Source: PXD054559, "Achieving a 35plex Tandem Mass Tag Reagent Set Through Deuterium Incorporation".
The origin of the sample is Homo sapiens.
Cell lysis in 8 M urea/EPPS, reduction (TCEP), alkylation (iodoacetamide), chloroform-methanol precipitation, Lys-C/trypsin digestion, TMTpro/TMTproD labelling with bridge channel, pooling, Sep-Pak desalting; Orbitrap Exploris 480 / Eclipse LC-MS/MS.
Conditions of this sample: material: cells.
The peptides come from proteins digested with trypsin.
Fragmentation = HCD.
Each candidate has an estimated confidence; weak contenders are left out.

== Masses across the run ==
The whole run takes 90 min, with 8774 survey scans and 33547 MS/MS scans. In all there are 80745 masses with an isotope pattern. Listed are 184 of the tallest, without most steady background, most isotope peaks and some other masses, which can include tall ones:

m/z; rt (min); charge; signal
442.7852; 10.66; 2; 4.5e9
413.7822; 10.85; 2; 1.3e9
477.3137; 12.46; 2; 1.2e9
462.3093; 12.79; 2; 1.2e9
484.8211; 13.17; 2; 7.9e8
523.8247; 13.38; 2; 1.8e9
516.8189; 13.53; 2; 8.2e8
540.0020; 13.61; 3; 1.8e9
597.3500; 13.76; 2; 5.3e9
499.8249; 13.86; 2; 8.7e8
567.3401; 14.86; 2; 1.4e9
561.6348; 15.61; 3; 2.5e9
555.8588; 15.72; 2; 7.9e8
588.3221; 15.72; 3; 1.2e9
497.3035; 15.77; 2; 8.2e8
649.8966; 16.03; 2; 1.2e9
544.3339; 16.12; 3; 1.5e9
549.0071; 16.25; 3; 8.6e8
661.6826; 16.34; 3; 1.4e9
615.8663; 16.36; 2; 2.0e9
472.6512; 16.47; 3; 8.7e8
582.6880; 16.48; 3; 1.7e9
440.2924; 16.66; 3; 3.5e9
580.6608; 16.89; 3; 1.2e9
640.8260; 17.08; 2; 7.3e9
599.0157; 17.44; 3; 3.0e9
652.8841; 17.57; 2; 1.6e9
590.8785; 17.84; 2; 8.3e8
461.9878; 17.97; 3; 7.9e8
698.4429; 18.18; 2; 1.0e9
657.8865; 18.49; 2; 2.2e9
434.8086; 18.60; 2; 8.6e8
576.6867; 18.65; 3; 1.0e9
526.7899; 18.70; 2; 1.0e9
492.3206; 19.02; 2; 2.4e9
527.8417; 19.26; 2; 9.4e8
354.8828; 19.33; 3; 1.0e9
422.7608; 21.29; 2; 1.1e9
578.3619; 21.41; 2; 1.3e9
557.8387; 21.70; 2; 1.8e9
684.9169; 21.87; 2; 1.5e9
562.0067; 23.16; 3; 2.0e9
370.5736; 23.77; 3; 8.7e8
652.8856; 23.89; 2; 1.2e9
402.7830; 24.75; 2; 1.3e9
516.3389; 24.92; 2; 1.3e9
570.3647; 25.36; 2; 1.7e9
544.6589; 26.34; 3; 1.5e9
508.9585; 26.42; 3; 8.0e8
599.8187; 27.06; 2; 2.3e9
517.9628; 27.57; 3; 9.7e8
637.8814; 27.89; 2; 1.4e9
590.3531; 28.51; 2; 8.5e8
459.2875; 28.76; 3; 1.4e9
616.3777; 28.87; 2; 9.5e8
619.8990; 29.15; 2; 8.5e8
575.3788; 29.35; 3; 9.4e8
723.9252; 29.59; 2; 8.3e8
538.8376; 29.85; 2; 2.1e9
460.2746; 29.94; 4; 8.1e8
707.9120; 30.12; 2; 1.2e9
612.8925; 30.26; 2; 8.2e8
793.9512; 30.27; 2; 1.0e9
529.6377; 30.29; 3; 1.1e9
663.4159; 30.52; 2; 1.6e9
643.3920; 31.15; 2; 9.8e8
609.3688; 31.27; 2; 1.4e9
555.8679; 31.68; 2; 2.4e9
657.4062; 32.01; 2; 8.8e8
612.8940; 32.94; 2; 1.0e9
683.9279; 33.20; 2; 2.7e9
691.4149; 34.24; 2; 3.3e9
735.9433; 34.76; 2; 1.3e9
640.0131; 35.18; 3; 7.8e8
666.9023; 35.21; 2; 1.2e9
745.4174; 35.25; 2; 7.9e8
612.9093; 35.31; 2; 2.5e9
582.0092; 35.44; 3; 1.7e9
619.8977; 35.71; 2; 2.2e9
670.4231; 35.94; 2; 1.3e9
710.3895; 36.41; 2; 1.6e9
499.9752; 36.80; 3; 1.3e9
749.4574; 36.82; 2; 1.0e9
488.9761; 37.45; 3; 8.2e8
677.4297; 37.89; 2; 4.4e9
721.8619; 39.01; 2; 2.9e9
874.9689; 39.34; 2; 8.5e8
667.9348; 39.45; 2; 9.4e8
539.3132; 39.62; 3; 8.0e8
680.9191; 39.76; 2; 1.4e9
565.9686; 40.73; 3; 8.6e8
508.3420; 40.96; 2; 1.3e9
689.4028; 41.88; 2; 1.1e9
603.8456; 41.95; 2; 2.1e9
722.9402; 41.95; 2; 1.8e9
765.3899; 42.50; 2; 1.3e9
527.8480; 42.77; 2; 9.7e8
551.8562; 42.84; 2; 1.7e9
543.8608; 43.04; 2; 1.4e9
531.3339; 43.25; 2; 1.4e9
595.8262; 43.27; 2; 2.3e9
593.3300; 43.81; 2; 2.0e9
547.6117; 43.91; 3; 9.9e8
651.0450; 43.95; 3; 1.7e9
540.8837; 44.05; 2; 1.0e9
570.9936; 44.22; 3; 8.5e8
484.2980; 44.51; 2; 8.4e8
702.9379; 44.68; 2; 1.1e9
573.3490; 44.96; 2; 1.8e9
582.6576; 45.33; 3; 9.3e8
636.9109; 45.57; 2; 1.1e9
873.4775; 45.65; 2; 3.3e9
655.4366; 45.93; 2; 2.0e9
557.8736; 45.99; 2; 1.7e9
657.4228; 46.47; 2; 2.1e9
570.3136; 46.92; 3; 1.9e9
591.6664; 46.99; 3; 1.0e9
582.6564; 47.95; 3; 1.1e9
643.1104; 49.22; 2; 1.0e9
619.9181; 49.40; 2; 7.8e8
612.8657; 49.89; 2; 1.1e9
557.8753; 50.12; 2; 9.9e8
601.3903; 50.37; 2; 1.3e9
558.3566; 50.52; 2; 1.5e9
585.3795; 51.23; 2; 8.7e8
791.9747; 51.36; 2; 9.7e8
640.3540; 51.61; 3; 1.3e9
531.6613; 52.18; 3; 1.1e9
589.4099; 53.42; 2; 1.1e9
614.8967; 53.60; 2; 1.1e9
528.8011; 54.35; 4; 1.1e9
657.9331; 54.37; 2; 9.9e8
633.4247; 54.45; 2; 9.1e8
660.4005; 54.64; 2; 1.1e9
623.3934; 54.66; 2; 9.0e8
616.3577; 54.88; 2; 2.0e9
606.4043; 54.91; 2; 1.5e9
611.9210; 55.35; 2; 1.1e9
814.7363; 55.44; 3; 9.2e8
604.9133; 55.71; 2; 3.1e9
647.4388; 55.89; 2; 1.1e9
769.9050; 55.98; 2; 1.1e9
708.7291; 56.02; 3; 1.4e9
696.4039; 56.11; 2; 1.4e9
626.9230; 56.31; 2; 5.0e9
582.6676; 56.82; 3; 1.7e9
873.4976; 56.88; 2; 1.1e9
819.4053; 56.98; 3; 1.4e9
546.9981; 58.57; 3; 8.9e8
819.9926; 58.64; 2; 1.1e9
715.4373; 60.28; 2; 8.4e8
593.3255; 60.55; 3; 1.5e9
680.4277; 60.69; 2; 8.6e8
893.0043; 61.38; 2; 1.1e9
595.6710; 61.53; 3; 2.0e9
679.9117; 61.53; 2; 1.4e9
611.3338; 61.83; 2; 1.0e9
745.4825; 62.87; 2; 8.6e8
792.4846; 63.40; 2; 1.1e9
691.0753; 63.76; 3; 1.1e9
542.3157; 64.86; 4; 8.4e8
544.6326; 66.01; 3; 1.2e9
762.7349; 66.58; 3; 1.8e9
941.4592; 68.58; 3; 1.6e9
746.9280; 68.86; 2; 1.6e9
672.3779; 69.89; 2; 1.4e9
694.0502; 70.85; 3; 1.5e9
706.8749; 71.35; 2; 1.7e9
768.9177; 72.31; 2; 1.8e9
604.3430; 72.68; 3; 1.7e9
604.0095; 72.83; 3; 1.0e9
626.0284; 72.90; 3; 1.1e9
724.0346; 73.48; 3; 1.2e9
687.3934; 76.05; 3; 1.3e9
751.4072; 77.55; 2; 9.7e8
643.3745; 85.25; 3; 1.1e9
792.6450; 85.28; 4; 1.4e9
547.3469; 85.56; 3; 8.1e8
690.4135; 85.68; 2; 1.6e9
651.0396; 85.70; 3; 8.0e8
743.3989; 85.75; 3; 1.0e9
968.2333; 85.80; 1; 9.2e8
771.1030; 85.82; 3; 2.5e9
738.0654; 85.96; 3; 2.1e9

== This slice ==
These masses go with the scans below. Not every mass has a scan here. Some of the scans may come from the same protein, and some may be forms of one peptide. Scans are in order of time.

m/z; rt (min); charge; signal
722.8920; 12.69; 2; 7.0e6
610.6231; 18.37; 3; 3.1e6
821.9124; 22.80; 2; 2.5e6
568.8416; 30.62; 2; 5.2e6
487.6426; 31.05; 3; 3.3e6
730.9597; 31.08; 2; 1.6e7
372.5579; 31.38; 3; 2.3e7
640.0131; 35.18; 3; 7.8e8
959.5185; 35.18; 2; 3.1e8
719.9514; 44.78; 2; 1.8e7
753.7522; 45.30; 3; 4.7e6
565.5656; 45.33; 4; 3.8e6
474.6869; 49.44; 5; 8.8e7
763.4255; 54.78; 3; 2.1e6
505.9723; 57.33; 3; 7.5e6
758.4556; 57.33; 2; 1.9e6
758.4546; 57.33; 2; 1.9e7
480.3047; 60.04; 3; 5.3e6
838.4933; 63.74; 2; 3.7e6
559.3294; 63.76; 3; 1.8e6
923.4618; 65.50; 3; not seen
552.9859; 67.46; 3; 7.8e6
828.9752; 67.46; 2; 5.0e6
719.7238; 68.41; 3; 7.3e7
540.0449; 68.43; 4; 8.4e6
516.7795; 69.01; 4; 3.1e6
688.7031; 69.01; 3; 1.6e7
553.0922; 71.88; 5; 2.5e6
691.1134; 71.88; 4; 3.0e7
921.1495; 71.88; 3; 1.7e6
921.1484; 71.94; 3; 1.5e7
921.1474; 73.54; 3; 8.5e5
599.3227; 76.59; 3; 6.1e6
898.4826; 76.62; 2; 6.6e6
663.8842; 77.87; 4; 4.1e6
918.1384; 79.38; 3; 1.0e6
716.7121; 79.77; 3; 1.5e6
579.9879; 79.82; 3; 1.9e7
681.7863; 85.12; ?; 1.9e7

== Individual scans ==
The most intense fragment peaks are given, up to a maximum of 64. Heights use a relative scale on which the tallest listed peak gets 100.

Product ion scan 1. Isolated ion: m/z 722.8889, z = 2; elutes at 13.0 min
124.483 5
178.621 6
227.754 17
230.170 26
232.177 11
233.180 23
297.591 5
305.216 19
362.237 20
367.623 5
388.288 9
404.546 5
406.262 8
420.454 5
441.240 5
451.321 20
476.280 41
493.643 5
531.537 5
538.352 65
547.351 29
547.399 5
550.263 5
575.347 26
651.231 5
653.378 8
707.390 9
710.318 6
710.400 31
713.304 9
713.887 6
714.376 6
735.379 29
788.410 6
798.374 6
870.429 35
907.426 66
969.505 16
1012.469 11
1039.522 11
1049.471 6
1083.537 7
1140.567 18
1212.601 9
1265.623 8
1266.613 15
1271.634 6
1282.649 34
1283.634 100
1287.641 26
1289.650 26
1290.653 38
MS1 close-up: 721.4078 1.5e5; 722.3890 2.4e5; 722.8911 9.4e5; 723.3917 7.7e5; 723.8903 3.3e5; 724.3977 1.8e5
Possible peptides:
1. [+304.2071]-GNVC[+57.0215]GDSK[+304.2071] - 99%
Assigned peaks:
- 907.426: b(6)
- 538.352: y(2)
- 476.280: b(2)
- 870.429: y(5)
- 710.400: y(4)
- 547.351: a(3)
- 735.379: b(4)
- 575.347: b(3)
- 451.321: y(1)
- 362.237: b(1)
- 305.216: tag ion
- 969.505: y(6)
- 653.378: y(3)
- 1083.537: y(7)
- 714.376: parent-NH3 2+
- 713.887: parent-H2O 2+

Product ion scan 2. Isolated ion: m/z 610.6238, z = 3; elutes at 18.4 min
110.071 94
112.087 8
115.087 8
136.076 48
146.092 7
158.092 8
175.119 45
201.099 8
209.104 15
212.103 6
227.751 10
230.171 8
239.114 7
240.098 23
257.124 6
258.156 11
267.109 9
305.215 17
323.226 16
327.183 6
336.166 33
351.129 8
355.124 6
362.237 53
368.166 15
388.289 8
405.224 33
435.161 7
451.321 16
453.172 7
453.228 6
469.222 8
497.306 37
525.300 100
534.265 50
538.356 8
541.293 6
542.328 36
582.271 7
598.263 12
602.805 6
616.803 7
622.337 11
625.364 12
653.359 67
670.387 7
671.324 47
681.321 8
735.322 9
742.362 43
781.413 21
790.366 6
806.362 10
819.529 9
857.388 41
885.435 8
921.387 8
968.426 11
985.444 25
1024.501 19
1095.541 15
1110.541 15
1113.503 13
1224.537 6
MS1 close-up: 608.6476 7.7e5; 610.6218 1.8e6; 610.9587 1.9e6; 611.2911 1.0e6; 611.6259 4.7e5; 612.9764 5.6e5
Possible peptides:
1. [+304.2071]-GYQQQDAHEFM[+15.9949]R - 99%
Assigned peaks:
- 525.300: b(2)
- 110.071: imm H
- 653.359: b(3)
- 362.237: b(1)
- 534.265: y(4)-CH4SO
- 136.076: imm Y
- 671.324: y(5)-CH4SO
- 175.119: y(1)
- 742.362: y(6)-CH4SO
- 857.388: y(7)-CH4SO
- 497.306: a(2)
- 336.166: y(5)-CH4SO 2+
- 405.224: y(3)-CH4SO
- 985.444: y(8)-CH4SO
- 781.413: b(4)
- 1024.501: b(6)
- 305.215: tag ion
- 1095.541: b(7)
- 209.104: internal AH
- 368.166: y(5) 2+
- 1113.503: y(9)-CH4SO
- 625.364: a(3)
- 598.263: y(4)
- 258.156: y(2)-CH4SO
- 806.362: y(6)
- 735.322: y(5)
- 267.109: internal HE
- 681.321: b(9) 2+
- 921.387: y(7)
- 469.222: y(3)
- 158.092: y(1)-NH3
- 112.087: imm R-NH3
- 239.114: internal HE-CO
- 453.172: internal DAHE
- 616.803: b(8) 2+
- 257.124: internal QQ

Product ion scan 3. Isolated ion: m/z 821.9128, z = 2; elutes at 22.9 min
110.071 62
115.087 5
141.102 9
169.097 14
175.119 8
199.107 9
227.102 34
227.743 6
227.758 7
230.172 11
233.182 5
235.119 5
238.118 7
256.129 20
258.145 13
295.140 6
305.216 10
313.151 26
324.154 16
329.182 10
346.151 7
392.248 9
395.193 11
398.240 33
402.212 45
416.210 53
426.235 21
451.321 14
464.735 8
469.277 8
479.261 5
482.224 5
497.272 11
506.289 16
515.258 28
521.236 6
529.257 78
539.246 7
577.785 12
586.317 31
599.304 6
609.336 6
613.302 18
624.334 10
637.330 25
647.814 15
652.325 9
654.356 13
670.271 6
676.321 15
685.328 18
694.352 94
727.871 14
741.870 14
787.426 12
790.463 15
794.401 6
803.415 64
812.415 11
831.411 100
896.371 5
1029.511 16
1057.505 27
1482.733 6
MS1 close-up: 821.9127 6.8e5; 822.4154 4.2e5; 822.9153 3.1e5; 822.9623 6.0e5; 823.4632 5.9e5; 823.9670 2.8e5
Possible peptides:
1. [+304.2071]-SNMGHPEPASGLAA - 99%
Assigned peaks:
- 831.411: b(5)
- 694.352: b(4)
- 529.257: b(7) 2+
- 803.415: a(5)
- 110.071: imm H
- 227.102: internal PE
- 586.317: y(7)
- 1057.505: b(7)
- 313.151: internal PASG
- 637.330: b(3)
- 426.235: internal PASGL
- 256.129: internal PAS
- 613.302: b(9) 2+
- 685.328: b(11) 2+
- 324.154: internal PEP
- 1029.511: a(7)
- 506.289: b(2)
- 676.321: b(11)-H2O 2+
- 647.814: b(10)-H2O 2+
- 741.870: b(12) 2+
- 169.097: internal PA
- 258.145: internal SGL
- 577.785: b(8) 2+
- 497.272: internal PASGLA
- 395.193: internal PEPA
- 812.415: y(9)
- 305.216: tag ion
- 329.182: internal ASGL
- 141.102: internal PA-CO
- 392.248: b(1)
- 199.107: internal PE-CO
- 539.246: internal PEPASG
- 238.118: internal PAS-H2O
- 794.401: y(9)-H2O
- 1482.733: b(12)
- 609.336: a(3)
- 482.224: internal PEPAS
- 235.119: internal HP

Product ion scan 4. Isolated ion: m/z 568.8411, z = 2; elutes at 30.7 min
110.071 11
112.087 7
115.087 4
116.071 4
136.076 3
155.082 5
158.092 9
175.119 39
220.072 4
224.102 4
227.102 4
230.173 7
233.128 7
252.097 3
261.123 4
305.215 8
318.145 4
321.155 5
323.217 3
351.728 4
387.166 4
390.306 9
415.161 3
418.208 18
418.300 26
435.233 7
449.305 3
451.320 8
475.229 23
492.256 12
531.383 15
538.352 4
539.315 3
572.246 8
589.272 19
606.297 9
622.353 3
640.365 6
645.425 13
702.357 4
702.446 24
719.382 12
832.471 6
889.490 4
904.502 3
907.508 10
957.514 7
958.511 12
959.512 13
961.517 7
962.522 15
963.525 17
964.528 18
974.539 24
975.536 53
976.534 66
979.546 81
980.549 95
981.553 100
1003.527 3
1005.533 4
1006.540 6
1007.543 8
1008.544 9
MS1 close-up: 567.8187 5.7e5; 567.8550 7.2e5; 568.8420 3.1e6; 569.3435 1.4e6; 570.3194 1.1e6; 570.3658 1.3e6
Possible peptides:
1. [+304.2071]-LINGPYR - 99%
Assigned peaks:
- 175.119: y(1)
- 418.300: b(1)
- 702.446: b(4)
- 475.229: y(4)-NH3
- 589.272: y(5)-NH3
- 418.208: y(3)-NH3
- 531.383: b(2)
- 645.425: b(3)
- 719.382: y(6)
- 492.256: y(4)
- 158.092: y(1)-NH3
- 606.297: y(5)
- 390.306: a(1)
- 305.215: tag ion
- 435.233: y(3)
- 112.087: imm R-NH3
- 321.155: y(2)-NH3
- 702.357: y(6)-NH3
- 318.145: internal GPY
- 136.076: imm Y

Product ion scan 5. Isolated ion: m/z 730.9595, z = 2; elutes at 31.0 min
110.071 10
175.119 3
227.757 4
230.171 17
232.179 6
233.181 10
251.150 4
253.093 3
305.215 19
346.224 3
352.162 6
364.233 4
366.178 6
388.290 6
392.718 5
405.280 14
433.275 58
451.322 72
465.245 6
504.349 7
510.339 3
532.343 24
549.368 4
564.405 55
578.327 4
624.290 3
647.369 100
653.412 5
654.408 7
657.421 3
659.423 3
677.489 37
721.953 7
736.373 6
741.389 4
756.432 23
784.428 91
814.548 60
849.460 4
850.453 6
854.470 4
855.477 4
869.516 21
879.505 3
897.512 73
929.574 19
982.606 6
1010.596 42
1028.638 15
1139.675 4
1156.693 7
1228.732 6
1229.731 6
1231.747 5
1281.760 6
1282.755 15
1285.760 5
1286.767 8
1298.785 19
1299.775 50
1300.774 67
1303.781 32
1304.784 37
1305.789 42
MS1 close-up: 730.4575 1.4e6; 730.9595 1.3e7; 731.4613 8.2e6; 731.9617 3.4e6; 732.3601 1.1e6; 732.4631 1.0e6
Possible peptides:
1. [+304.2071]-QVDHLIK[+304.2071] - 99%
Assigned peaks:
- 647.369: b(3)
- 784.428: b(4)
- 897.512: b(5)
- 451.322: y(1)
- 814.548: y(4)
- 433.275: b(1)
- 564.405: y(2)
- 1010.596: b(6)
- 677.489: y(3)
- 532.343: b(2)
- 756.432: a(4)
- 869.516: a(5)
- 929.574: y(5)
- 305.215: tag ion
- 1028.638: y(6)
- 405.280: a(1)
- 110.071: imm H
- 504.349: a(2)
- 721.953: parent-H2O 2+
- 366.178: internal DHL
- 352.162: internal VDH
- 982.606: a(6)
- 465.245: internal VDHL
- 392.718: b(4) 2+
- 251.150: internal HL
- 364.233: internal HLI
- 879.505: b(5)-H2O
- 253.093: internal DH

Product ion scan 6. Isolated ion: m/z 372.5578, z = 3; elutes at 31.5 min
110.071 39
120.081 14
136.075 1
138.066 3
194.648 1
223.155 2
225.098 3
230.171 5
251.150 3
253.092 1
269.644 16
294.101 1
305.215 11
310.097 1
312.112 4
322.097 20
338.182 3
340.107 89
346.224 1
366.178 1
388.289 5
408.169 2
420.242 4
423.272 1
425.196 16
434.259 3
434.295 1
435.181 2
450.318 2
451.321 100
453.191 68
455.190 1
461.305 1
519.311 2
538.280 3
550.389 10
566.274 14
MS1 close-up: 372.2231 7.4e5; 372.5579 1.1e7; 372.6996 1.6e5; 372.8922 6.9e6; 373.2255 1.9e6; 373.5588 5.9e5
Possible peptides:
1. [+42.0106]-MAAHLVK[+304.2071] - 90%
Assigned peaks:
- 451.321: y(1)
- 453.191: b(4)
- 110.071: imm H
- 425.196: a(4)
- 566.274: b(5)
- 305.215: tag ion
- 550.389: y(2)
- 538.280: a(5)
- 251.150: internal HL
- 435.181: b(4)-H2O
- 223.155: internal HL-CO
- 434.295: y(1)-NH3

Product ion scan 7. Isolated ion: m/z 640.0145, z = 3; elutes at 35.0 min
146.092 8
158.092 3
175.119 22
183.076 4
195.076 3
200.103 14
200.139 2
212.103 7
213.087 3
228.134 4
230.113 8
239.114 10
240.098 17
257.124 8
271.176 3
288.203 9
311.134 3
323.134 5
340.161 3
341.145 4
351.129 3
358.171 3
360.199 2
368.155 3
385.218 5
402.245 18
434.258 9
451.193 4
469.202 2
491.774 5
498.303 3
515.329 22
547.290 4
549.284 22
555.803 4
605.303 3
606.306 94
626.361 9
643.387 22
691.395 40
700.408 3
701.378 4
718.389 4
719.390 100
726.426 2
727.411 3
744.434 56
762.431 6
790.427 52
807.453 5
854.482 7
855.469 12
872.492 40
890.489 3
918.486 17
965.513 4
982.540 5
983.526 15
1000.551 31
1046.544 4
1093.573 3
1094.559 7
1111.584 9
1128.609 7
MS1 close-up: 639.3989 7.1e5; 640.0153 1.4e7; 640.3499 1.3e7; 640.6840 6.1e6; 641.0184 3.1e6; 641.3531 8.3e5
Possible peptides:
1. [+304.2071]-EDGLAQQQTQLNLR - 99%
Assigned peaks:
- 719.390: b(4)
- 606.306: b(3)
- 744.434: y(6)
- 790.427: b(5)
- 691.395: a(4)
- 872.492: y(7)
- 1000.551: y(8)
- 643.387: y(5)
- 549.284: b(2)
- 175.119: y(1)
- 515.329: y(4)
- 402.245: y(3)
- 918.486: b(6)
- 983.526: y(8)-NH3
- 200.103: internal AQ
- 855.469: y(7)-NH3
- 434.258: b(1)
- 288.203: y(2)
- 1111.584: y(9)-NH3
- 626.361: y(5)-NH3
- 257.124: internal QQ
- 230.113: internal QT
- 1128.609: y(9)
- 854.482: y(7)-H2O
- 212.103: internal QT-H2O
- 762.431: a(5)
- 385.218: y(3)-NH3
- 491.774: y(8)-H2O 2+
- 982.540: y(8)-H2O
- 555.803: y(9)-H2O 2+
- 228.134: internal LN
- 1046.544: b(7)
- 701.378: b(4)-H2O
- 158.092: y(1)-NH3
- 890.489: a(6)
- 340.161: internal QQT-H2O
- 271.176: y(2)-NH3
- 727.411: y(6)-NH3
- 498.303: y(4)-NH3
- 358.171: internal QQT
- 200.139: internal LN-CO
- 726.426: y(6)-H2O

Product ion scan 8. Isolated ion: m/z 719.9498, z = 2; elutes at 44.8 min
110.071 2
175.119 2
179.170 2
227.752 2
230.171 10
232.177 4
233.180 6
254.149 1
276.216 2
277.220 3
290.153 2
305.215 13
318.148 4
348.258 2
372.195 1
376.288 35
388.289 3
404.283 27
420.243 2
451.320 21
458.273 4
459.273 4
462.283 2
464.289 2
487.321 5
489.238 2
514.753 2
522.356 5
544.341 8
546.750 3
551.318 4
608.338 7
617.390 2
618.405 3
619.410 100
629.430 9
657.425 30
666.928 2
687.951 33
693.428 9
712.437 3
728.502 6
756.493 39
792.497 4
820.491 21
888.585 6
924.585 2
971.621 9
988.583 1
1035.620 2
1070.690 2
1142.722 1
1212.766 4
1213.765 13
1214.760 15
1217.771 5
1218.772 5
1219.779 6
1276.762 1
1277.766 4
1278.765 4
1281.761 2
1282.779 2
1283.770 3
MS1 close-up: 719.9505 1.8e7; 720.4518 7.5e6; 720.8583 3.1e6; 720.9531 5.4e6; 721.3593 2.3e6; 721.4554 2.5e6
Possible peptides:
1. [+304.2071]-VM[+15.9949]GLVPAK[+304.2071] - 99%
Assigned peaks:
- 619.410: y(3)
- 756.493: b(5)-CH4SO
- 376.288: a(1)
- 687.951: parent-CH4SO 2+
- 657.425: b(4)-CH4SO
- 404.283: b(1)
- 820.491: b(5)
- 451.320: y(1)
- 305.215: tag ion
- 971.621: y(7)-CH4SO
- 544.341: b(3)-CH4SO
- 608.338: b(3)
- 888.585: y(6)
- 487.321: b(2)-CH4SO
- 522.356: y(2)
- 551.318: b(2)
- 792.497: a(5)
- 318.148: internal M[+15.9949]GL
- 924.585: b(7)-CH4SO
- 1035.620: y(7)
- 988.583: b(7)

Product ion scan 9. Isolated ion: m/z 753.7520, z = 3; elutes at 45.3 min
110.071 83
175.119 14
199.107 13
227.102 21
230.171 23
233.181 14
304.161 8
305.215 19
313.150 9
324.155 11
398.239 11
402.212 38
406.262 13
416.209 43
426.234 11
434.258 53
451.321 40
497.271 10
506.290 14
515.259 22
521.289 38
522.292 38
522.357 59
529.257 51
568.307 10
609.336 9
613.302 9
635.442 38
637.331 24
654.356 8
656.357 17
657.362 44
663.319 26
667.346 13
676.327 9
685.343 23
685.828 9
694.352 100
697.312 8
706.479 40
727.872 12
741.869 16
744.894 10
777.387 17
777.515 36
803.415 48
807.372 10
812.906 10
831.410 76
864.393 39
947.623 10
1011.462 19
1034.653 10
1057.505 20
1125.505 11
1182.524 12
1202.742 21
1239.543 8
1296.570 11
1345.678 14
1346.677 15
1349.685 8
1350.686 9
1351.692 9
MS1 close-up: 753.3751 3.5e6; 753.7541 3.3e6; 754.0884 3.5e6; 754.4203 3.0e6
Compared with scan 3, the neutral mass is about 616.42 Da heavier. The peaks in common include scan 3's b(2), b(3), b(4), b(5), b(7), b(7) 2+, b(9) 2+ and b(12) 2+. Moved by the same mass: scan 3's y(7) to 1202.742 (y(10) here).
Possible peptides:
1. [+304.2071]-SNMGHPEPASGLAALAK[+304.2071] - 99%
Assigned peaks:
- 694.352: b(4)
- 110.071: imm H
- 831.410: b(5)
- 522.357: y(2)
- 529.257: b(7) 2+
- 803.415: a(5)
- 416.209: b(5) 2+
- 451.321: y(1)
- 706.479: y(4)
- 635.442: y(3)
- 777.515: y(5)
- 637.331: b(3)
- 1202.742: y(10)
- 227.102: internal PE
- 1057.505: b(7)
- 305.215: tag ion
- 777.387: b(13) 2+
- 741.869: b(12) 2+
- 506.290: b(2)
- 199.107: internal PE-CO
- 426.234: internal PASGL
- 324.155: internal PEP
- 497.271: internal PASGLA
- 947.623: y(7)
- 1034.653: y(8)
- 812.906: b(14) 2+
- 313.150: internal PASG
- 613.302: b(9) 2+
- 609.336: a(3)
- 676.327: b(11)-H2O 2+

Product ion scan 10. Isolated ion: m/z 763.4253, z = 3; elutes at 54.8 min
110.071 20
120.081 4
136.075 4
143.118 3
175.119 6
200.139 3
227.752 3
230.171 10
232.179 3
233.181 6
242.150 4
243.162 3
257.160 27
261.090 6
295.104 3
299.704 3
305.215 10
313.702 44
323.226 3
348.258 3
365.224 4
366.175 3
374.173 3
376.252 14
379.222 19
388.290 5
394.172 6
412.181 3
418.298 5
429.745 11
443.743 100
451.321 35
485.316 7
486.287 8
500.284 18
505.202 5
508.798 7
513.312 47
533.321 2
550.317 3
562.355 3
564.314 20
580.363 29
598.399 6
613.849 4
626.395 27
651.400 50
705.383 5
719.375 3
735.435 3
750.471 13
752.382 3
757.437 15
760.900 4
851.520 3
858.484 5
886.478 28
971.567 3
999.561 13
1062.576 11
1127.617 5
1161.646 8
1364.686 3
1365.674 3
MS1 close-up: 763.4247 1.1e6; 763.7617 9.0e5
Possible peptides:
1. [+304.2071]-AHLMEIQVN[-17.0265]GGTVAEK[+304.2071] - 70%
Assigned peaks:
- 443.743: b(5) 2+
- 651.400: y(3)
- 513.312: b(2)
- 313.702: b(3) 2+
- 451.321: y(1)
- 580.363: y(2)
- 886.478: b(5)
- 257.160: b(2) 2+
- 626.395: b(3)
- 564.314: b(7) 2+
- 110.071: imm H
- 379.222: b(4) 2+
- 500.284: b(6) 2+
- 757.437: b(4)
- 376.252: b(1)
- 999.561: b(6)
- 750.471: y(4)
- 1062.576: y(8)
- 305.215: tag ion
- 1161.646: y(9)
- 485.316: a(2)
- 261.090: internal ME
- 598.399: a(3)
- 858.484: a(5)
- 1127.617: b(7)
- 760.900: b(12)-H2O 2+
- 242.150: internal IQ
- 613.849: b(8) 2+
- 374.173: internal LME
- 562.355: y(2)-H2O
- 719.375: b(11) 2+
- 851.520: y(5)
- 348.258: a(1)
- 971.567: a(6)

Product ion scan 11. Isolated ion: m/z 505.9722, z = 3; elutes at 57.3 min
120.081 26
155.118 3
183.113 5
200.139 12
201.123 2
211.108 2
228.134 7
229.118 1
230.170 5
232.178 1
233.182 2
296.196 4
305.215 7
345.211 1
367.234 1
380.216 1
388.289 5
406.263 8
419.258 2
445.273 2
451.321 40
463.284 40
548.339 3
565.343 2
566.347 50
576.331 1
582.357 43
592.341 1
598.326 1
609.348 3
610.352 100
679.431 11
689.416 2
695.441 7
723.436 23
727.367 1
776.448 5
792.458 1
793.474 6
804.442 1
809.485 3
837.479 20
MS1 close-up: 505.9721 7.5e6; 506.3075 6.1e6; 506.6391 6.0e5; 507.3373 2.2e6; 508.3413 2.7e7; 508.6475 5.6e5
Possible peptides:
1. [+304.2071]-TGFINLDK[+304.2071] - 99%
Assigned peaks:
- 610.352: b(3)
- 566.347: y(2)
- 582.357: a(3)
- 451.321: y(1)
- 463.284: b(2)
- 120.081: imm F
- 723.436: b(4)
- 837.479: b(5)
- 200.139: internal IN-CO
- 679.431: y(3)
- 406.263: b(1)
- 228.134: internal IN
- 305.215: tag ion
- 695.441: a(4)
- 793.474: y(4)
- 776.448: y(4)-NH3
- 809.485: a(5)
- 548.339: y(2)-H2O
- 201.123: internal LD-CO
- 445.273: b(2)-H2O
- 229.118: internal LD
- 592.341: b(3)-H2O

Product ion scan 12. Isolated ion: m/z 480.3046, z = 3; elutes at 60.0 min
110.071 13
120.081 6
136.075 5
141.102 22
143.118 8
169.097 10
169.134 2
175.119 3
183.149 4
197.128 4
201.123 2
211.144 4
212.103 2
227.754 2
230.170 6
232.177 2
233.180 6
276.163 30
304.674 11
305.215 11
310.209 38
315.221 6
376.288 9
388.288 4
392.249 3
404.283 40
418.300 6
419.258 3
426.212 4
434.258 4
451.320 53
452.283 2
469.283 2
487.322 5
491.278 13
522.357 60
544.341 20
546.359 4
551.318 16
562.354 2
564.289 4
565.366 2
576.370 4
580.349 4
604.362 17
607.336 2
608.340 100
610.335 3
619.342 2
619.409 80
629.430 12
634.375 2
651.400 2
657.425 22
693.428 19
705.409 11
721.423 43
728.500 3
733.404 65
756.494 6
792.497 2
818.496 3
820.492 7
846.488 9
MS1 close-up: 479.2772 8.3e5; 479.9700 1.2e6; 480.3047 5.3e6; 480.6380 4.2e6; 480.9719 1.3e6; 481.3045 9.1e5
The same neutral mass as scan 8, at another charge, but 15 min later. The peaks in common include that scan's b(1), b(2), b(3), b(5), y(1), y(2) and y(3).
Possible peptides:
1. [+304.2071]-VM[+15.9949]GLVPAK[+304.2071] - 99%
Assigned peaks:
- 608.340: b(3)
- 619.409: y(3)
- 522.357: y(2)
- 451.320: y(1)
- 721.423: b(4)
- 404.283: b(1)
- 310.209: y(3) 2+
- 657.425: b(4)-CH4SO
- 141.102: internal PA-CO
- 544.341: b(3)-CH4SO
- 693.428: a(4)
- 551.318: b(2)
- 305.215: tag ion
- 169.097: internal PA
- 376.288: a(1)
- 820.492: b(5)
- 756.494: b(5)-CH4SO
- 487.322: b(2)-CH4SO
- 580.349: a(3)
- 197.128: internal VP
- 169.134: internal VP-CO
- 792.497: a(5)

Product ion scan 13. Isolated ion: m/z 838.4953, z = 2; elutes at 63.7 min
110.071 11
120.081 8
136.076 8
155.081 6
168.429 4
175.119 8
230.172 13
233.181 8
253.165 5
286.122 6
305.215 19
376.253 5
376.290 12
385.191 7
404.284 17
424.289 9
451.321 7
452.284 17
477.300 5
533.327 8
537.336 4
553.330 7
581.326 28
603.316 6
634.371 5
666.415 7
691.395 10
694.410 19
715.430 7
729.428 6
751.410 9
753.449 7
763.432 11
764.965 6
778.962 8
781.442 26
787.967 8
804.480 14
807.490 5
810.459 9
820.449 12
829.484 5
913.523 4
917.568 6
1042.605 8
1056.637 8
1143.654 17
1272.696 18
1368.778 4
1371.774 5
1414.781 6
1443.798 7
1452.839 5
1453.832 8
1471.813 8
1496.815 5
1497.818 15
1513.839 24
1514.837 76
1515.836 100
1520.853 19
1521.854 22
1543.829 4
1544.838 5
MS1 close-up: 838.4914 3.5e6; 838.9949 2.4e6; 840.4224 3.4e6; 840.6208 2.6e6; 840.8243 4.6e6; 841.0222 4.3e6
Possible peptides:
1. [+304.2071]-VETGILRPGMVVT - 99%
Assigned peaks:
- 305.215: tag ion
- 1272.696: y(12)
- 404.284: b(1)
- 1143.654: y(11)
- 804.480: b(5)
- 376.290: a(1)
- 691.395: b(4)
- 1056.637: b(7)-NH3
- 533.327: b(2)
- 1042.605: y(10)
- 778.962: b(12) 2+
- 917.568: b(6)
- 603.316: y(6)
- 729.428: b(11) 2+
- 829.484: parent-H2O 2+
- 634.371: b(3)
- 537.336: b(7) 2+

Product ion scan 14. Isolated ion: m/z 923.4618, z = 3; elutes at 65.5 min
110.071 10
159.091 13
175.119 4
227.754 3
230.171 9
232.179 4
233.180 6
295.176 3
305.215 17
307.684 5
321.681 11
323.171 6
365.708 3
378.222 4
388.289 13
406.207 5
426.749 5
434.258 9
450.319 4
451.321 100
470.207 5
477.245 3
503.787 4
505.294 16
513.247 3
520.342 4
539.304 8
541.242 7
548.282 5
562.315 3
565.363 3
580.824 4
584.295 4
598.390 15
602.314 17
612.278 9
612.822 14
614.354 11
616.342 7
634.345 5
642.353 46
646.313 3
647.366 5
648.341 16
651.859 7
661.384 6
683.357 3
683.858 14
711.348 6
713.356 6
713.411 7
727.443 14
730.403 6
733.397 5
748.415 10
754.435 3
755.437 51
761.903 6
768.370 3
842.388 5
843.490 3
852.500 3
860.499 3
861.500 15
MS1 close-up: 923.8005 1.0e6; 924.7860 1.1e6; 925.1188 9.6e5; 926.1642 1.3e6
Possible peptides:
1. [+304.2071]-EAHLPPGAM[+15.9949]AAVGLSWEEC[+47.9847]K[+304.2071] - 90%
Assigned peaks:
- 451.321: y(1)
- 755.437: b(4)
- 642.353: b(3)
- 602.314: y(2)
- 305.215: tag ion
- 505.294: b(2)
- 648.341: b(10) 2+
- 683.858: b(11) 2+
- 727.443: a(4)
- 612.822: b(9) 2+
- 159.091: imm W
- 614.354: a(3)
- 321.681: b(3) 2+
- 110.071: imm H
- 434.258: b(1)
- 539.304: b(8) 2+
- 541.242: internal PPGAM[+15.9949]A
- 761.903: b(13) 2+
- 323.171: internal PPGA
- 842.388: y(4)-H2O
- 470.207: internal PPGAM[+15.9949]
- 426.749: b(5) 2+
- 733.397: b(12) 2+
- 503.787: b(7) 2+
- 378.222: b(4) 2+

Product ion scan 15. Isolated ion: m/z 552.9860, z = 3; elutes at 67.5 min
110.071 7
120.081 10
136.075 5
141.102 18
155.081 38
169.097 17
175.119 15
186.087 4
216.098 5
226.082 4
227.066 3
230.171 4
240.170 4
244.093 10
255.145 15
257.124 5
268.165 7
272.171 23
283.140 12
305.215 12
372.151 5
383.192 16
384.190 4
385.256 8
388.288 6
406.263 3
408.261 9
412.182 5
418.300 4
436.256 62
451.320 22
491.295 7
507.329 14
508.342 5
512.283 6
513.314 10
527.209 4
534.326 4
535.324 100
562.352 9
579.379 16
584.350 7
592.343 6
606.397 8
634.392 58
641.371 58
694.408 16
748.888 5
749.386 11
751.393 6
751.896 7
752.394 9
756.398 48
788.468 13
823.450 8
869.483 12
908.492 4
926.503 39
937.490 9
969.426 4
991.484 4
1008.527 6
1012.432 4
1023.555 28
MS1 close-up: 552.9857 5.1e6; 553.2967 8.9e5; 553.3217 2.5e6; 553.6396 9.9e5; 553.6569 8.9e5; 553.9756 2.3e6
Possible peptides:
1. [+304.2071]-MVVPGLDGAQIPR - 99%
Assigned peaks:
- 535.324: b(2)
- 436.256: b(1)
- 641.371: y(6)
- 634.392: b(3)
- 756.398: y(7)
- 926.503: y(9)
- 155.081: internal PG
- 1023.555: y(10)
- 272.171: y(2)
- 383.192: internal PGLD
- 175.119: y(1)
- 255.145: y(2)-NH3
- 507.329: a(2)
- 788.468: b(5)
- 305.215: tag ion
- 869.483: y(8)
- 513.314: y(4)
- 244.093: internal DGA
- 408.261: a(1)
- 606.397: a(3)
- 385.256: y(3)
- 268.165: internal PGL
- 584.350: y(5)
- 512.283: y(10) 2+
- 372.151: internal DGAQ
- 257.124: internal GAQ
- 908.492: y(9)-H2O

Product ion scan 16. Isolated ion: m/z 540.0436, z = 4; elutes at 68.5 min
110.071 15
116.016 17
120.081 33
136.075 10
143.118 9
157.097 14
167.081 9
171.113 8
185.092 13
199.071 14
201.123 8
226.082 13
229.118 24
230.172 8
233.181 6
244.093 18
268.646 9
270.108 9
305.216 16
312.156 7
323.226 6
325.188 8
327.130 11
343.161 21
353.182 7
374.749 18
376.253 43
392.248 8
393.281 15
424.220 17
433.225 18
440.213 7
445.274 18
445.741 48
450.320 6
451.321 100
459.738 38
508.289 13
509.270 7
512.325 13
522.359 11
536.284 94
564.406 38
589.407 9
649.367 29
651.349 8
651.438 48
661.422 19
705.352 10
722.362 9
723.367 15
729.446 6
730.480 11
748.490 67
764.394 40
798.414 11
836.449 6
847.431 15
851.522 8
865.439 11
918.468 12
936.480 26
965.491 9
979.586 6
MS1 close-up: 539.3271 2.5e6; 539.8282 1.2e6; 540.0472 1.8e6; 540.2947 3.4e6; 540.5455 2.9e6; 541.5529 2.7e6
Possible peptides:
1. [+304.2071]-AC[+57.0215]LDTAVENMPSLK[+304.2071] - 99%
Assigned peaks:
- 451.321: y(1)
- 536.284: b(2)
- 748.490: y(4)
- 651.438: y(3)
- 376.253: b(1)
- 764.394: b(4)
- 564.406: y(2)
- 649.367: b(3)
- 936.480: b(6)
- 229.118: internal LD
- 343.161: internal VEN
- 244.093: internal EN
- 374.749: y(4) 2+
- 305.216: tag ion
- 847.431: b(5)-H2O
- 157.097: internal PS-CO
- 508.289: a(2)
- 226.082: internal EN-H2O
- 185.092: internal PS
- 918.468: b(6)-H2O
- 865.439: b(5)
- 730.480: y(4)-H2O
- 143.118: internal AV-CO
- 167.081: internal PS-H2O
- 201.123: internal SL
- 171.113: internal AV

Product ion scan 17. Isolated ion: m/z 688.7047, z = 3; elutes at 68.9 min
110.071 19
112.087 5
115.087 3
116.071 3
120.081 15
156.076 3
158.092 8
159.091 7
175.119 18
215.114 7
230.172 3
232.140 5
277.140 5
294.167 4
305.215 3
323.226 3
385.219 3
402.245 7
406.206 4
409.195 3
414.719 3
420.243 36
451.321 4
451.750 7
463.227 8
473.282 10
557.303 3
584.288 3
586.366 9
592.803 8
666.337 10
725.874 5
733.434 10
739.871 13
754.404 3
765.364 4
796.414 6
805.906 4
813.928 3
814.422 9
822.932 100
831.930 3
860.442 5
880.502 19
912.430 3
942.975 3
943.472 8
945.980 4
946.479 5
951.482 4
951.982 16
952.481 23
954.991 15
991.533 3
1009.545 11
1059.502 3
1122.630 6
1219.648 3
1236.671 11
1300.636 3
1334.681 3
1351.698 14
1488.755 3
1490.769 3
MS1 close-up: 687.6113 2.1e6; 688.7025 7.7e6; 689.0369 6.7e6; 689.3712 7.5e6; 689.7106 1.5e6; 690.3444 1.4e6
Possible peptides:
1. [+304.2071]-DHRDNLEFFLAGIGR - 99%
Assigned peaks:
- 822.932: y(14) 2+
- 420.243: b(1)
- 880.502: y(8)
- 110.071: imm H
- 175.119: y(1)
- 120.081: imm F
- 1351.698: y(12)
- 739.871: b(9) 2+
- 1236.671: y(11)
- 1009.545: y(9)
- 473.282: y(5)
- 733.434: y(7)
- 666.337: b(8) 2+
- 814.422: y(14)-NH3 2+
- 586.366: y(6)
- 592.803: b(7) 2+
- 463.227: b(5)-NH3 2+
- 158.092: y(1)-NH3
- 215.114: y(2)-NH3
- 402.245: y(4)
- 1122.630: y(10)
- 796.414: b(10) 2+
- 112.087: imm R-NH3
- 860.442: b(12) 2+
- 232.140: y(2)
- 406.206: b(4)-NH3 2+
- 294.167: internal HR
- 831.930: b(11) 2+
- 1490.769: y(13)-NH3
- 409.195: internal HRD
- 305.215: tag ion
- 754.404: y(13) 2+
- 414.719: b(4) 2+
- 584.288: b(7)-NH3 2+
- 813.928: y(14)-H2O 2+
- 1219.648: y(11)-NH3
- 1334.681: y(12)-NH3
- 991.533: y(9)-H2O
- 385.219: y(4)-NH3
- 557.303: b(2)

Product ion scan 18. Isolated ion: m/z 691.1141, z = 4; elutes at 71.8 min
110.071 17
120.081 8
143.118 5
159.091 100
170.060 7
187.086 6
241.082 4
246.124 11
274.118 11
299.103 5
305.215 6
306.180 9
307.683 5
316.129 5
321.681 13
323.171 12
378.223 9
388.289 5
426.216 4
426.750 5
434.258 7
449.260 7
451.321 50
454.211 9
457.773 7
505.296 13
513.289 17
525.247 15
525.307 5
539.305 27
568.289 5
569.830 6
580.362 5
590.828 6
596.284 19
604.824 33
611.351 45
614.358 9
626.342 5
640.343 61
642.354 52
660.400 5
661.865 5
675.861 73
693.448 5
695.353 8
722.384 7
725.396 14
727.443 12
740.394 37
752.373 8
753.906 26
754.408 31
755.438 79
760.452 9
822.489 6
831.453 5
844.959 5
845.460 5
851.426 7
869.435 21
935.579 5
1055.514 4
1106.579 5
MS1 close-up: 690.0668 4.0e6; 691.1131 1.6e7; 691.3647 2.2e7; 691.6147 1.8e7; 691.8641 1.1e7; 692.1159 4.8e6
Compared with scan 14, the neutral mass is about 6.94 Da lighter. Shared peaks include that scan's b(2), b(3), b(3) 2+, b(4), b(4) 2+, b(5) 2+, b(8) 2+ and y(1).
Possible peptides:
1. [+304.2071]-EAHLPPGAMAAVGLSWEEC[+57.0215]K[+304.2071] - 99%
Assigned peaks:
- 159.091: imm W
- 755.438: b(4)
- 675.861: b(11) 2+
- 640.343: b(10) 2+
- 642.354: b(3)
- 451.321: y(1)
- 611.351: y(2)
- 740.394: y(3)
- 604.824: b(9) 2+
- 754.408: b(13) 2+ isotope
- 539.305: b(8) 2+
- 753.906: b(13) 2+
- 869.435: y(4)
- 110.071: imm H
- 525.247: internal PPGAMA
- 725.396: b(12) 2+
- 321.681: b(3) 2+
- 505.296: b(2)
- 323.171: internal PPGA
- 727.443: a(4)
- 274.118: internal SW
- 246.124: internal SW-CO
- 614.358: a(3)
- 454.211: internal PPGAM
- 306.180: y(2) 2+
- 378.223: b(4) 2+
- 722.384: y(3)-H2O
- 851.426: y(4)-H2O
- 434.258: b(1)
- 305.215: tag ion
- 845.460: b(15)-H2O 2+ isotope
- 426.750: b(5) 2+
- 316.129: internal WE
- 844.959: b(15)-H2O 2+
- 426.216: y(4)-H2O 2+
- 1055.514: y(5)

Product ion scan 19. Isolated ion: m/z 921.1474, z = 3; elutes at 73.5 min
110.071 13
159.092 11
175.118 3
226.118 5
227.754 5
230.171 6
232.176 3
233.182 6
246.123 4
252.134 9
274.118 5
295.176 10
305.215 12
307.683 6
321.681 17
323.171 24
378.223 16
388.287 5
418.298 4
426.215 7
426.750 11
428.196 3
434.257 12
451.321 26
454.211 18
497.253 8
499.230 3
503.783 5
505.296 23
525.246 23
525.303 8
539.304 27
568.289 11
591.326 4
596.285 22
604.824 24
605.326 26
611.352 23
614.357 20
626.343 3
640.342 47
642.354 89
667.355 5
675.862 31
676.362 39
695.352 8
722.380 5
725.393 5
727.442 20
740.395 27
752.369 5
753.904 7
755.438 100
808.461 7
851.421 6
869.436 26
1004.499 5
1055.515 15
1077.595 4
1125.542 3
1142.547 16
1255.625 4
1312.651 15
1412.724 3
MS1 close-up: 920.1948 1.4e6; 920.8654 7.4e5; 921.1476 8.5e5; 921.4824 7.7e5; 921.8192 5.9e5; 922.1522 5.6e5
Same neutral mass as scan 18, in a different charge state, but 2 min later. Recurring here: scan 18's b(11) 2+, b(12) 2+, b(13) 2+, y(1), y(2), y(3), y(4) and y(5).
Possible peptides:
1. [+304.2071]-EAHLPPGAMAAVGLSWEEC[+57.0215]K[+304.2071] - 99%
Assigned peaks:
- 755.438: b(4)
- 642.354: b(3)
- 640.342: b(10) 2+
- 676.362: b(11) 2+ isotope
- 675.862: b(11) 2+
- 740.395: y(3)
- 539.304: b(8) 2+
- 605.326: b(9) 2+ isotope
- 451.321: y(1)
- 869.436: y(4)
- 604.824: b(9) 2+
- 323.171: internal PPGA
- 611.352: y(2)
- 525.246: internal PPGAMA
- 505.296: b(2)
- 727.442: a(4)
- 614.357: a(3)
- 454.211: internal PPGAM
- 321.681: b(3) 2+
- 1142.547: y(6)
- 378.223: b(4) 2+
- 1312.651: y(8)
- 1055.515: y(5)
- 110.071: imm H
- 434.257: b(1)
- 305.215: tag ion
- 426.750: b(5) 2+
- 159.092: imm W
- 252.134: internal PPG
- 426.215: y(4)-H2O 2+
- 753.904: b(13) 2+
- 851.421: y(4)-H2O
- 274.118: internal SW
- 503.783: b(7) 2+
- 226.118: internal PGA
- 725.393: b(12) 2+
- 722.380: y(3)-H2O
- 1255.625: y(7)
- 246.123: internal SW-CO
- 1077.595: b(8)
- 499.230: internal PGAMAA
- 428.196: internal PGAMA

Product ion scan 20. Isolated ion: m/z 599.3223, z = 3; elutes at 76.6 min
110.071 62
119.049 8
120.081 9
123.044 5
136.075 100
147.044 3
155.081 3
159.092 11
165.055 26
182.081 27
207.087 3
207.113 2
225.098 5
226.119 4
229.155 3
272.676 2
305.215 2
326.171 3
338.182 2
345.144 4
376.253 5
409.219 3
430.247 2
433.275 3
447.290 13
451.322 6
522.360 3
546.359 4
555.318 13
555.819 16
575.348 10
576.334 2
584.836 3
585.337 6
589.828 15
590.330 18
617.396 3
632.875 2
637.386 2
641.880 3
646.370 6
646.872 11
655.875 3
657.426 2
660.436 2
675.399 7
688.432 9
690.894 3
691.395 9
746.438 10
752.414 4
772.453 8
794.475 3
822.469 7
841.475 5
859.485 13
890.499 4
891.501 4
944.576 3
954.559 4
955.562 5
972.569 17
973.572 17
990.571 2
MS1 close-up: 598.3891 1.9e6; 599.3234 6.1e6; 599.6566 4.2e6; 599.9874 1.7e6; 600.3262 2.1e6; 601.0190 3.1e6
Possible peptides:
1. [+304.2071]-AAPLDSIHSLAAYY - 99%
Assigned peaks:
- 136.075: imm Y
- 110.071: imm H
- 182.081: y(1)
- 590.330: b(9)-H2O 2+ isotope
- 973.572: b(7) isotope
- 972.569: b(7)
- 555.819: b(8) 2+ isotope
- 589.828: b(9)-H2O 2+
- 447.290: b(2)
- 859.485: b(6)
- 555.318: b(8) 2+
- 772.453: b(5)
- 646.370: b(10)-H2O 2+
- 225.098: internal HS
- 841.475: b(6)-H2O
- 376.253: b(1)
- 955.562: b(7)-H2O isotope
- 954.559: b(7)-H2O
- 345.144: y(2)
- 690.894: b(11) 2+
- 944.576: a(7)
- 207.087: internal HS-H2O
- 326.171: internal PLD
- 409.219: internal HSLA
- 657.426: b(4)
- 305.215: tag ion
- 338.182: internal SIH

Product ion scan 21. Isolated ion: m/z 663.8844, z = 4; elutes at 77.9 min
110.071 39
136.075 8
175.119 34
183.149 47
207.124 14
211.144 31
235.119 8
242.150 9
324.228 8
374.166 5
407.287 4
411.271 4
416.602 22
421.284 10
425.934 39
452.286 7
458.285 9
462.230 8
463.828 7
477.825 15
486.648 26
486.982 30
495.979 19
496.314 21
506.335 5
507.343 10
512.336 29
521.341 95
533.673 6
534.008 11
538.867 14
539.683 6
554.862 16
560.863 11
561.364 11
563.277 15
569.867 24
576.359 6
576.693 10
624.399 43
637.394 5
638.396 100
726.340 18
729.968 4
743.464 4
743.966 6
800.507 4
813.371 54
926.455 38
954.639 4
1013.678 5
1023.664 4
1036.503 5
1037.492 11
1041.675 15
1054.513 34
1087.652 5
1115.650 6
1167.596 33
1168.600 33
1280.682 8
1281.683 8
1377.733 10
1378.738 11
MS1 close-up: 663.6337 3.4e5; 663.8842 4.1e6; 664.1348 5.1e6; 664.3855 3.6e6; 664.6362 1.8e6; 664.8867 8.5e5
Possible peptides:
1. [+304.2071]-RIPGLLSPHPLLQLSYTATDR - 99%
Assigned peaks:
- 638.396: b(9) 2+
- 521.341: b(7) 2+
- 813.371: y(7)
- 183.149: internal IP-CO
- 425.934: b(9) 3+
- 110.071: imm H
- 926.455: y(8)
- 175.119: y(1)
- 1054.513: y(9)
- 1168.600: y(10) isotope
- 1167.596: y(10)
- 211.144: internal IP
- 512.336: b(7)-H2O 2+
- 569.867: b(8) 2+
- 496.314: b(11) 3+ isotope
- 495.979: b(11) 3+
- 726.340: y(6)
- 477.825: b(6) 2+
- 1041.675: b(7)
- 563.277: y(5)
- 207.124: internal PH-CO
- 1037.492: y(9)-NH3
- 561.364: b(8)-H2O 2+ isotope
- 560.863: b(8)-H2O 2+
- 1378.738: y(12) isotope
- 534.008: b(12) 3+ isotope
- 576.693: b(13) 3+ isotope
- 421.284: b(5) 2+
- 1377.733: y(12)
- 458.285: b(10) 3+
- 242.150: internal LQ
- 462.230: y(4)
- 1281.683: y(11) isotope
- 324.228: internal PLL
- 1280.682: y(11)
- 235.119: internal PH
- 136.075: imm Y
- 452.286: internal PLLQ
- 533.673: b(12) 3+
- 743.966: b(11) 2+ isotope
- 576.359: b(13) 3+
- 1013.678: a(7)
- 374.166: y(3)-NH3
- 1036.503: y(9)-H2O
- 743.464: b(11) 2+
- 954.639: b(6)
- 1023.664: b(7)-H2O

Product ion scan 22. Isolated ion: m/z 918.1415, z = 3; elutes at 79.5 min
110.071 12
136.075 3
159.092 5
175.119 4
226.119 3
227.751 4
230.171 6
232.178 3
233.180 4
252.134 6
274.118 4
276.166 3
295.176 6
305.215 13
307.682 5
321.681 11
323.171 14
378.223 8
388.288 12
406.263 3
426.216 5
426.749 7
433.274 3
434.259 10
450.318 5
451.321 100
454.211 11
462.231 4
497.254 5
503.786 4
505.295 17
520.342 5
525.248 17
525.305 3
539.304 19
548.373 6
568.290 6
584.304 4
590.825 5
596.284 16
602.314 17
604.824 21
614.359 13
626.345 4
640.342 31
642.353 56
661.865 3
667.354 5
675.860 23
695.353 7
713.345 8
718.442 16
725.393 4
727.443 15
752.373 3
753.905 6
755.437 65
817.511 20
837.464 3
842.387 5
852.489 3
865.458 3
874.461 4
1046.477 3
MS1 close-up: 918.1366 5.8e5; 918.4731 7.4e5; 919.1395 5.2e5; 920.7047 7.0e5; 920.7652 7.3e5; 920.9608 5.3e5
Relative to scan 19, the neutral mass is about 9.02 Da lighter. Recurring here: that scan's b(7) 2+, b(8) 2+, b(9) 2+, b(10) 2+, b(11) 2+, b(12) 2+, b(13) 2+ and y(1). Moved by the same mass: that scan's y(5) to 1046.477.
Possible peptides:
1. [+304.2071]-EAHLPPGAMAAVGLSWEEC[+47.9847]K[+304.2071] - 90%
Assigned peaks:
- 451.321: y(1)
- 755.437: b(4)
- 642.353: b(3)
- 640.342: b(10) 2+
- 675.860: b(11) 2+
- 604.824: b(9) 2+
- 539.304: b(8) 2+
- 602.314: y(2)
- 525.248: internal PPGAMA
- 505.295: b(2)
- 727.443: a(4)
- 323.171: internal PPGA
- 305.215: tag ion
- 614.359: a(3)
- 110.071: imm H
- 454.211: internal PPGAM
- 321.681: b(3) 2+
- 434.259: b(1)
- 713.345: y(3)-H2O
- 378.223: b(4) 2+
- 426.749: b(5) 2+
- 252.134: internal PPG
- 753.905: b(13) 2+
- 842.387: y(4)-H2O
- 159.092: imm W
- 274.118: internal SW
- 503.786: b(7) 2+
- 725.393: b(12) 2+
- 584.304: y(2)-H2O
- 406.263: a(1)
- 852.489: b(5)
- 226.119: internal PGA
- 1046.477: y(5)

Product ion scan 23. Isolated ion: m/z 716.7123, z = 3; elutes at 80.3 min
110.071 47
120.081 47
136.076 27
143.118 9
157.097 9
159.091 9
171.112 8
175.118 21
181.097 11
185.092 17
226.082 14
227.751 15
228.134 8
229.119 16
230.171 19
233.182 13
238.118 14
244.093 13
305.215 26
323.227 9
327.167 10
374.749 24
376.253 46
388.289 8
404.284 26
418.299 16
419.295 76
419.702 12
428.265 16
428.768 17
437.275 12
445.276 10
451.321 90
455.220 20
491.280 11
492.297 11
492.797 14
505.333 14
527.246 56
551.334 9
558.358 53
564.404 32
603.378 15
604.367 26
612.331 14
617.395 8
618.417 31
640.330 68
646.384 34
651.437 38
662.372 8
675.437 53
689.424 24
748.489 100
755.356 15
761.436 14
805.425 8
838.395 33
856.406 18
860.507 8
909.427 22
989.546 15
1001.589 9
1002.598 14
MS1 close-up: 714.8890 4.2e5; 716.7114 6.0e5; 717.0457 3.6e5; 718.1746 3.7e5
Against scan 16, the neutral mass is about 9.03 Da lighter. The peaks in common include scan 16's b(1), y(1), y(2), y(3), y(4) and y(4) 2+. Shifted by that mass: that scan's b(2) to 527.246, b(3) to 640.330, b(4) to 755.356, b(5) to 856.406.
Possible peptides:
1. [+304.2071]-AC[+47.9847]LDTAVENMPSLK[+304.2071] - 90%
Assigned peaks:
- 748.489: y(4)
- 451.321: y(1)
- 640.330: b(3)
- 527.246: b(2)
- 376.253: b(1)
- 651.437: y(3)
- 838.395: b(5)-H2O
- 564.404: y(2)
- 305.215: tag ion
- 374.749: y(4) 2+
- 909.427: b(6)-H2O
- 856.406: b(5)
- 755.356: b(4)
- 612.331: a(3)

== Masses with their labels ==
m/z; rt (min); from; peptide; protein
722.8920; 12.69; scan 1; [+304.2071]-GNVC[+57.0215]GDSK[+304.2071]; EEF1A2
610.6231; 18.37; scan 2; [+304.2071]-GYQQQDAHEFM[+15.9949]R; USP3
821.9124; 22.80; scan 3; [+304.2071]-SNMGHPEPASGLAA; FASN
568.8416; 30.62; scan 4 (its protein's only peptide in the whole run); [+304.2071]-LINGPYR; TCEANC2 (rests on one peptide)
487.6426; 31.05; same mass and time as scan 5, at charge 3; [+304.2071]-QVDHLIK[+304.2071]; TBRG4
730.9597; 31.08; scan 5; [+304.2071]-QVDHLIK[+304.2071]; TBRG4
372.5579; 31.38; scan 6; [+42.0106]-MAAHLVK[+304.2071]; TBRG4
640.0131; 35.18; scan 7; [+304.2071]-EDGLAQQQTQLNLR; FASN
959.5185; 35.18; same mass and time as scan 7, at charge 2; [+304.2071]-EDGLAQQQTQLNLR; FASN
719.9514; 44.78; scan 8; [+304.2071]-VM[+15.9949]GLVPAK[+304.2071]; FASN
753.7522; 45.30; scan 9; [+304.2071]-SNMGHPEPASGLAALAK[+304.2071]; FASN
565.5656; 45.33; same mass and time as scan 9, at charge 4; [+304.2071]-SNMGHPEPASGLAALAK[+304.2071]; FASN
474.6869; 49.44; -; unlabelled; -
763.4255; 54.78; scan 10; [+304.2071]-AHLMEIQVN[-17.0265]GGTVAEK[+304.2071] (uncertain); RPL3, if the peptide is right
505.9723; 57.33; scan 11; [+304.2071]-TGFINLDK[+304.2071]; DKC1
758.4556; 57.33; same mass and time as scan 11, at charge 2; [+304.2071]-TGFINLDK[+304.2071]; DKC1
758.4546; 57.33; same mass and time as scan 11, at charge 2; [+304.2071]-TGFINLDK[+304.2071]; DKC1
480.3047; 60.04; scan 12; [+304.2071]-VM[+15.9949]GLVPAK[+304.2071]; FASN
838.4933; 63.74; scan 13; [+304.2071]-VETGILRPGMVVT; EEF1A2
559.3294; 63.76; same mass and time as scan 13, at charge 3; [+304.2071]-VETGILRPGMVVT; EEF1A2
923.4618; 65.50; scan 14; [+304.2071]-EAHLPPGAM[+15.9949]AAVGLSWEEC[+47.9847]K[+304.2071]; FASN
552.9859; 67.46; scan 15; [+304.2071]-MVVPGLDGAQIPR; FASN
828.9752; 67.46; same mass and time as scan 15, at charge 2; [+304.2071]-MVVPGLDGAQIPR; FASN
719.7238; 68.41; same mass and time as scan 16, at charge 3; [+304.2071]-AC[+57.0215]LDTAVENMPSLK[+304.2071]; FASN
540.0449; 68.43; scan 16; [+304.2071]-AC[+57.0215]LDTAVENMPSLK[+304.2071]; FASN
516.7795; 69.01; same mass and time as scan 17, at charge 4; [+304.2071]-DHRDNLEFFLAGIGR; FASN
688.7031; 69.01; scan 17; [+304.2071]-DHRDNLEFFLAGIGR; FASN
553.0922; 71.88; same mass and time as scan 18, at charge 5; [+304.2071]-EAHLPPGAMAAVGLSWEEC[+57.0215]K[+304.2071]; FASN
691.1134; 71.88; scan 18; [+304.2071]-EAHLPPGAMAAVGLSWEEC[+57.0215]K[+304.2071]; FASN
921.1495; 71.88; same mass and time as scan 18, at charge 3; [+304.2071]-EAHLPPGAMAAVGLSWEEC[+57.0215]K[+304.2071]; FASN
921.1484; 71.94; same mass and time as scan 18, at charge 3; [+304.2071]-EAHLPPGAMAAVGLSWEEC[+57.0215]K[+304.2071]; FASN
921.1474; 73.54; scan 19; [+304.2071]-EAHLPPGAMAAVGLSWEEC[+57.0215]K[+304.2071]; FASN
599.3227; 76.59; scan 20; [+304.2071]-AAPLDSIHSLAAYY; FASN
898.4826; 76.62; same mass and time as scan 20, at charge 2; [+304.2071]-AAPLDSIHSLAAYY; FASN
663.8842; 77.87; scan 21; [+304.2071]-RIPGLLSPHPLLQLSYTATDR; FASN
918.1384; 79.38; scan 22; [+304.2071]-EAHLPPGAMAAVGLSWEEC[+47.9847]K[+304.2071]; FASN
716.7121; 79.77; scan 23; [+304.2071]-AC[+47.9847]LDTAVENMPSLK[+304.2071]; FASN
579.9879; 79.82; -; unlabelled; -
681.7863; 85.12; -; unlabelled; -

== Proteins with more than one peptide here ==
- Scans 1 and 13: 2 peptides of Elongation factor 1-alpha 2 (EEF1A2, Q05639). These scans cover residues 267-279 and 323-330 of its 463 residues.
- Scans 3, 7, 8, 9, 12, 14, 15, 16, 17, 18, 19, 20, 21, 22 and 23: 10 peptides of Fatty acid synthase (FASN, P49327). These scans cover residues 327-343, 612-631, 788-802, 1159-1171, 1226-1239, 1255-1275, 1613-1620, 2207-2220 and 2276-2289 of its 2511 residues.
- Scans 5 and 6: 2 peptides of FAST kinase domain-containing protein 4 (TBRG4, Q969Z0). These scans cover residues 1-7 and 71-77 of its 631 residues.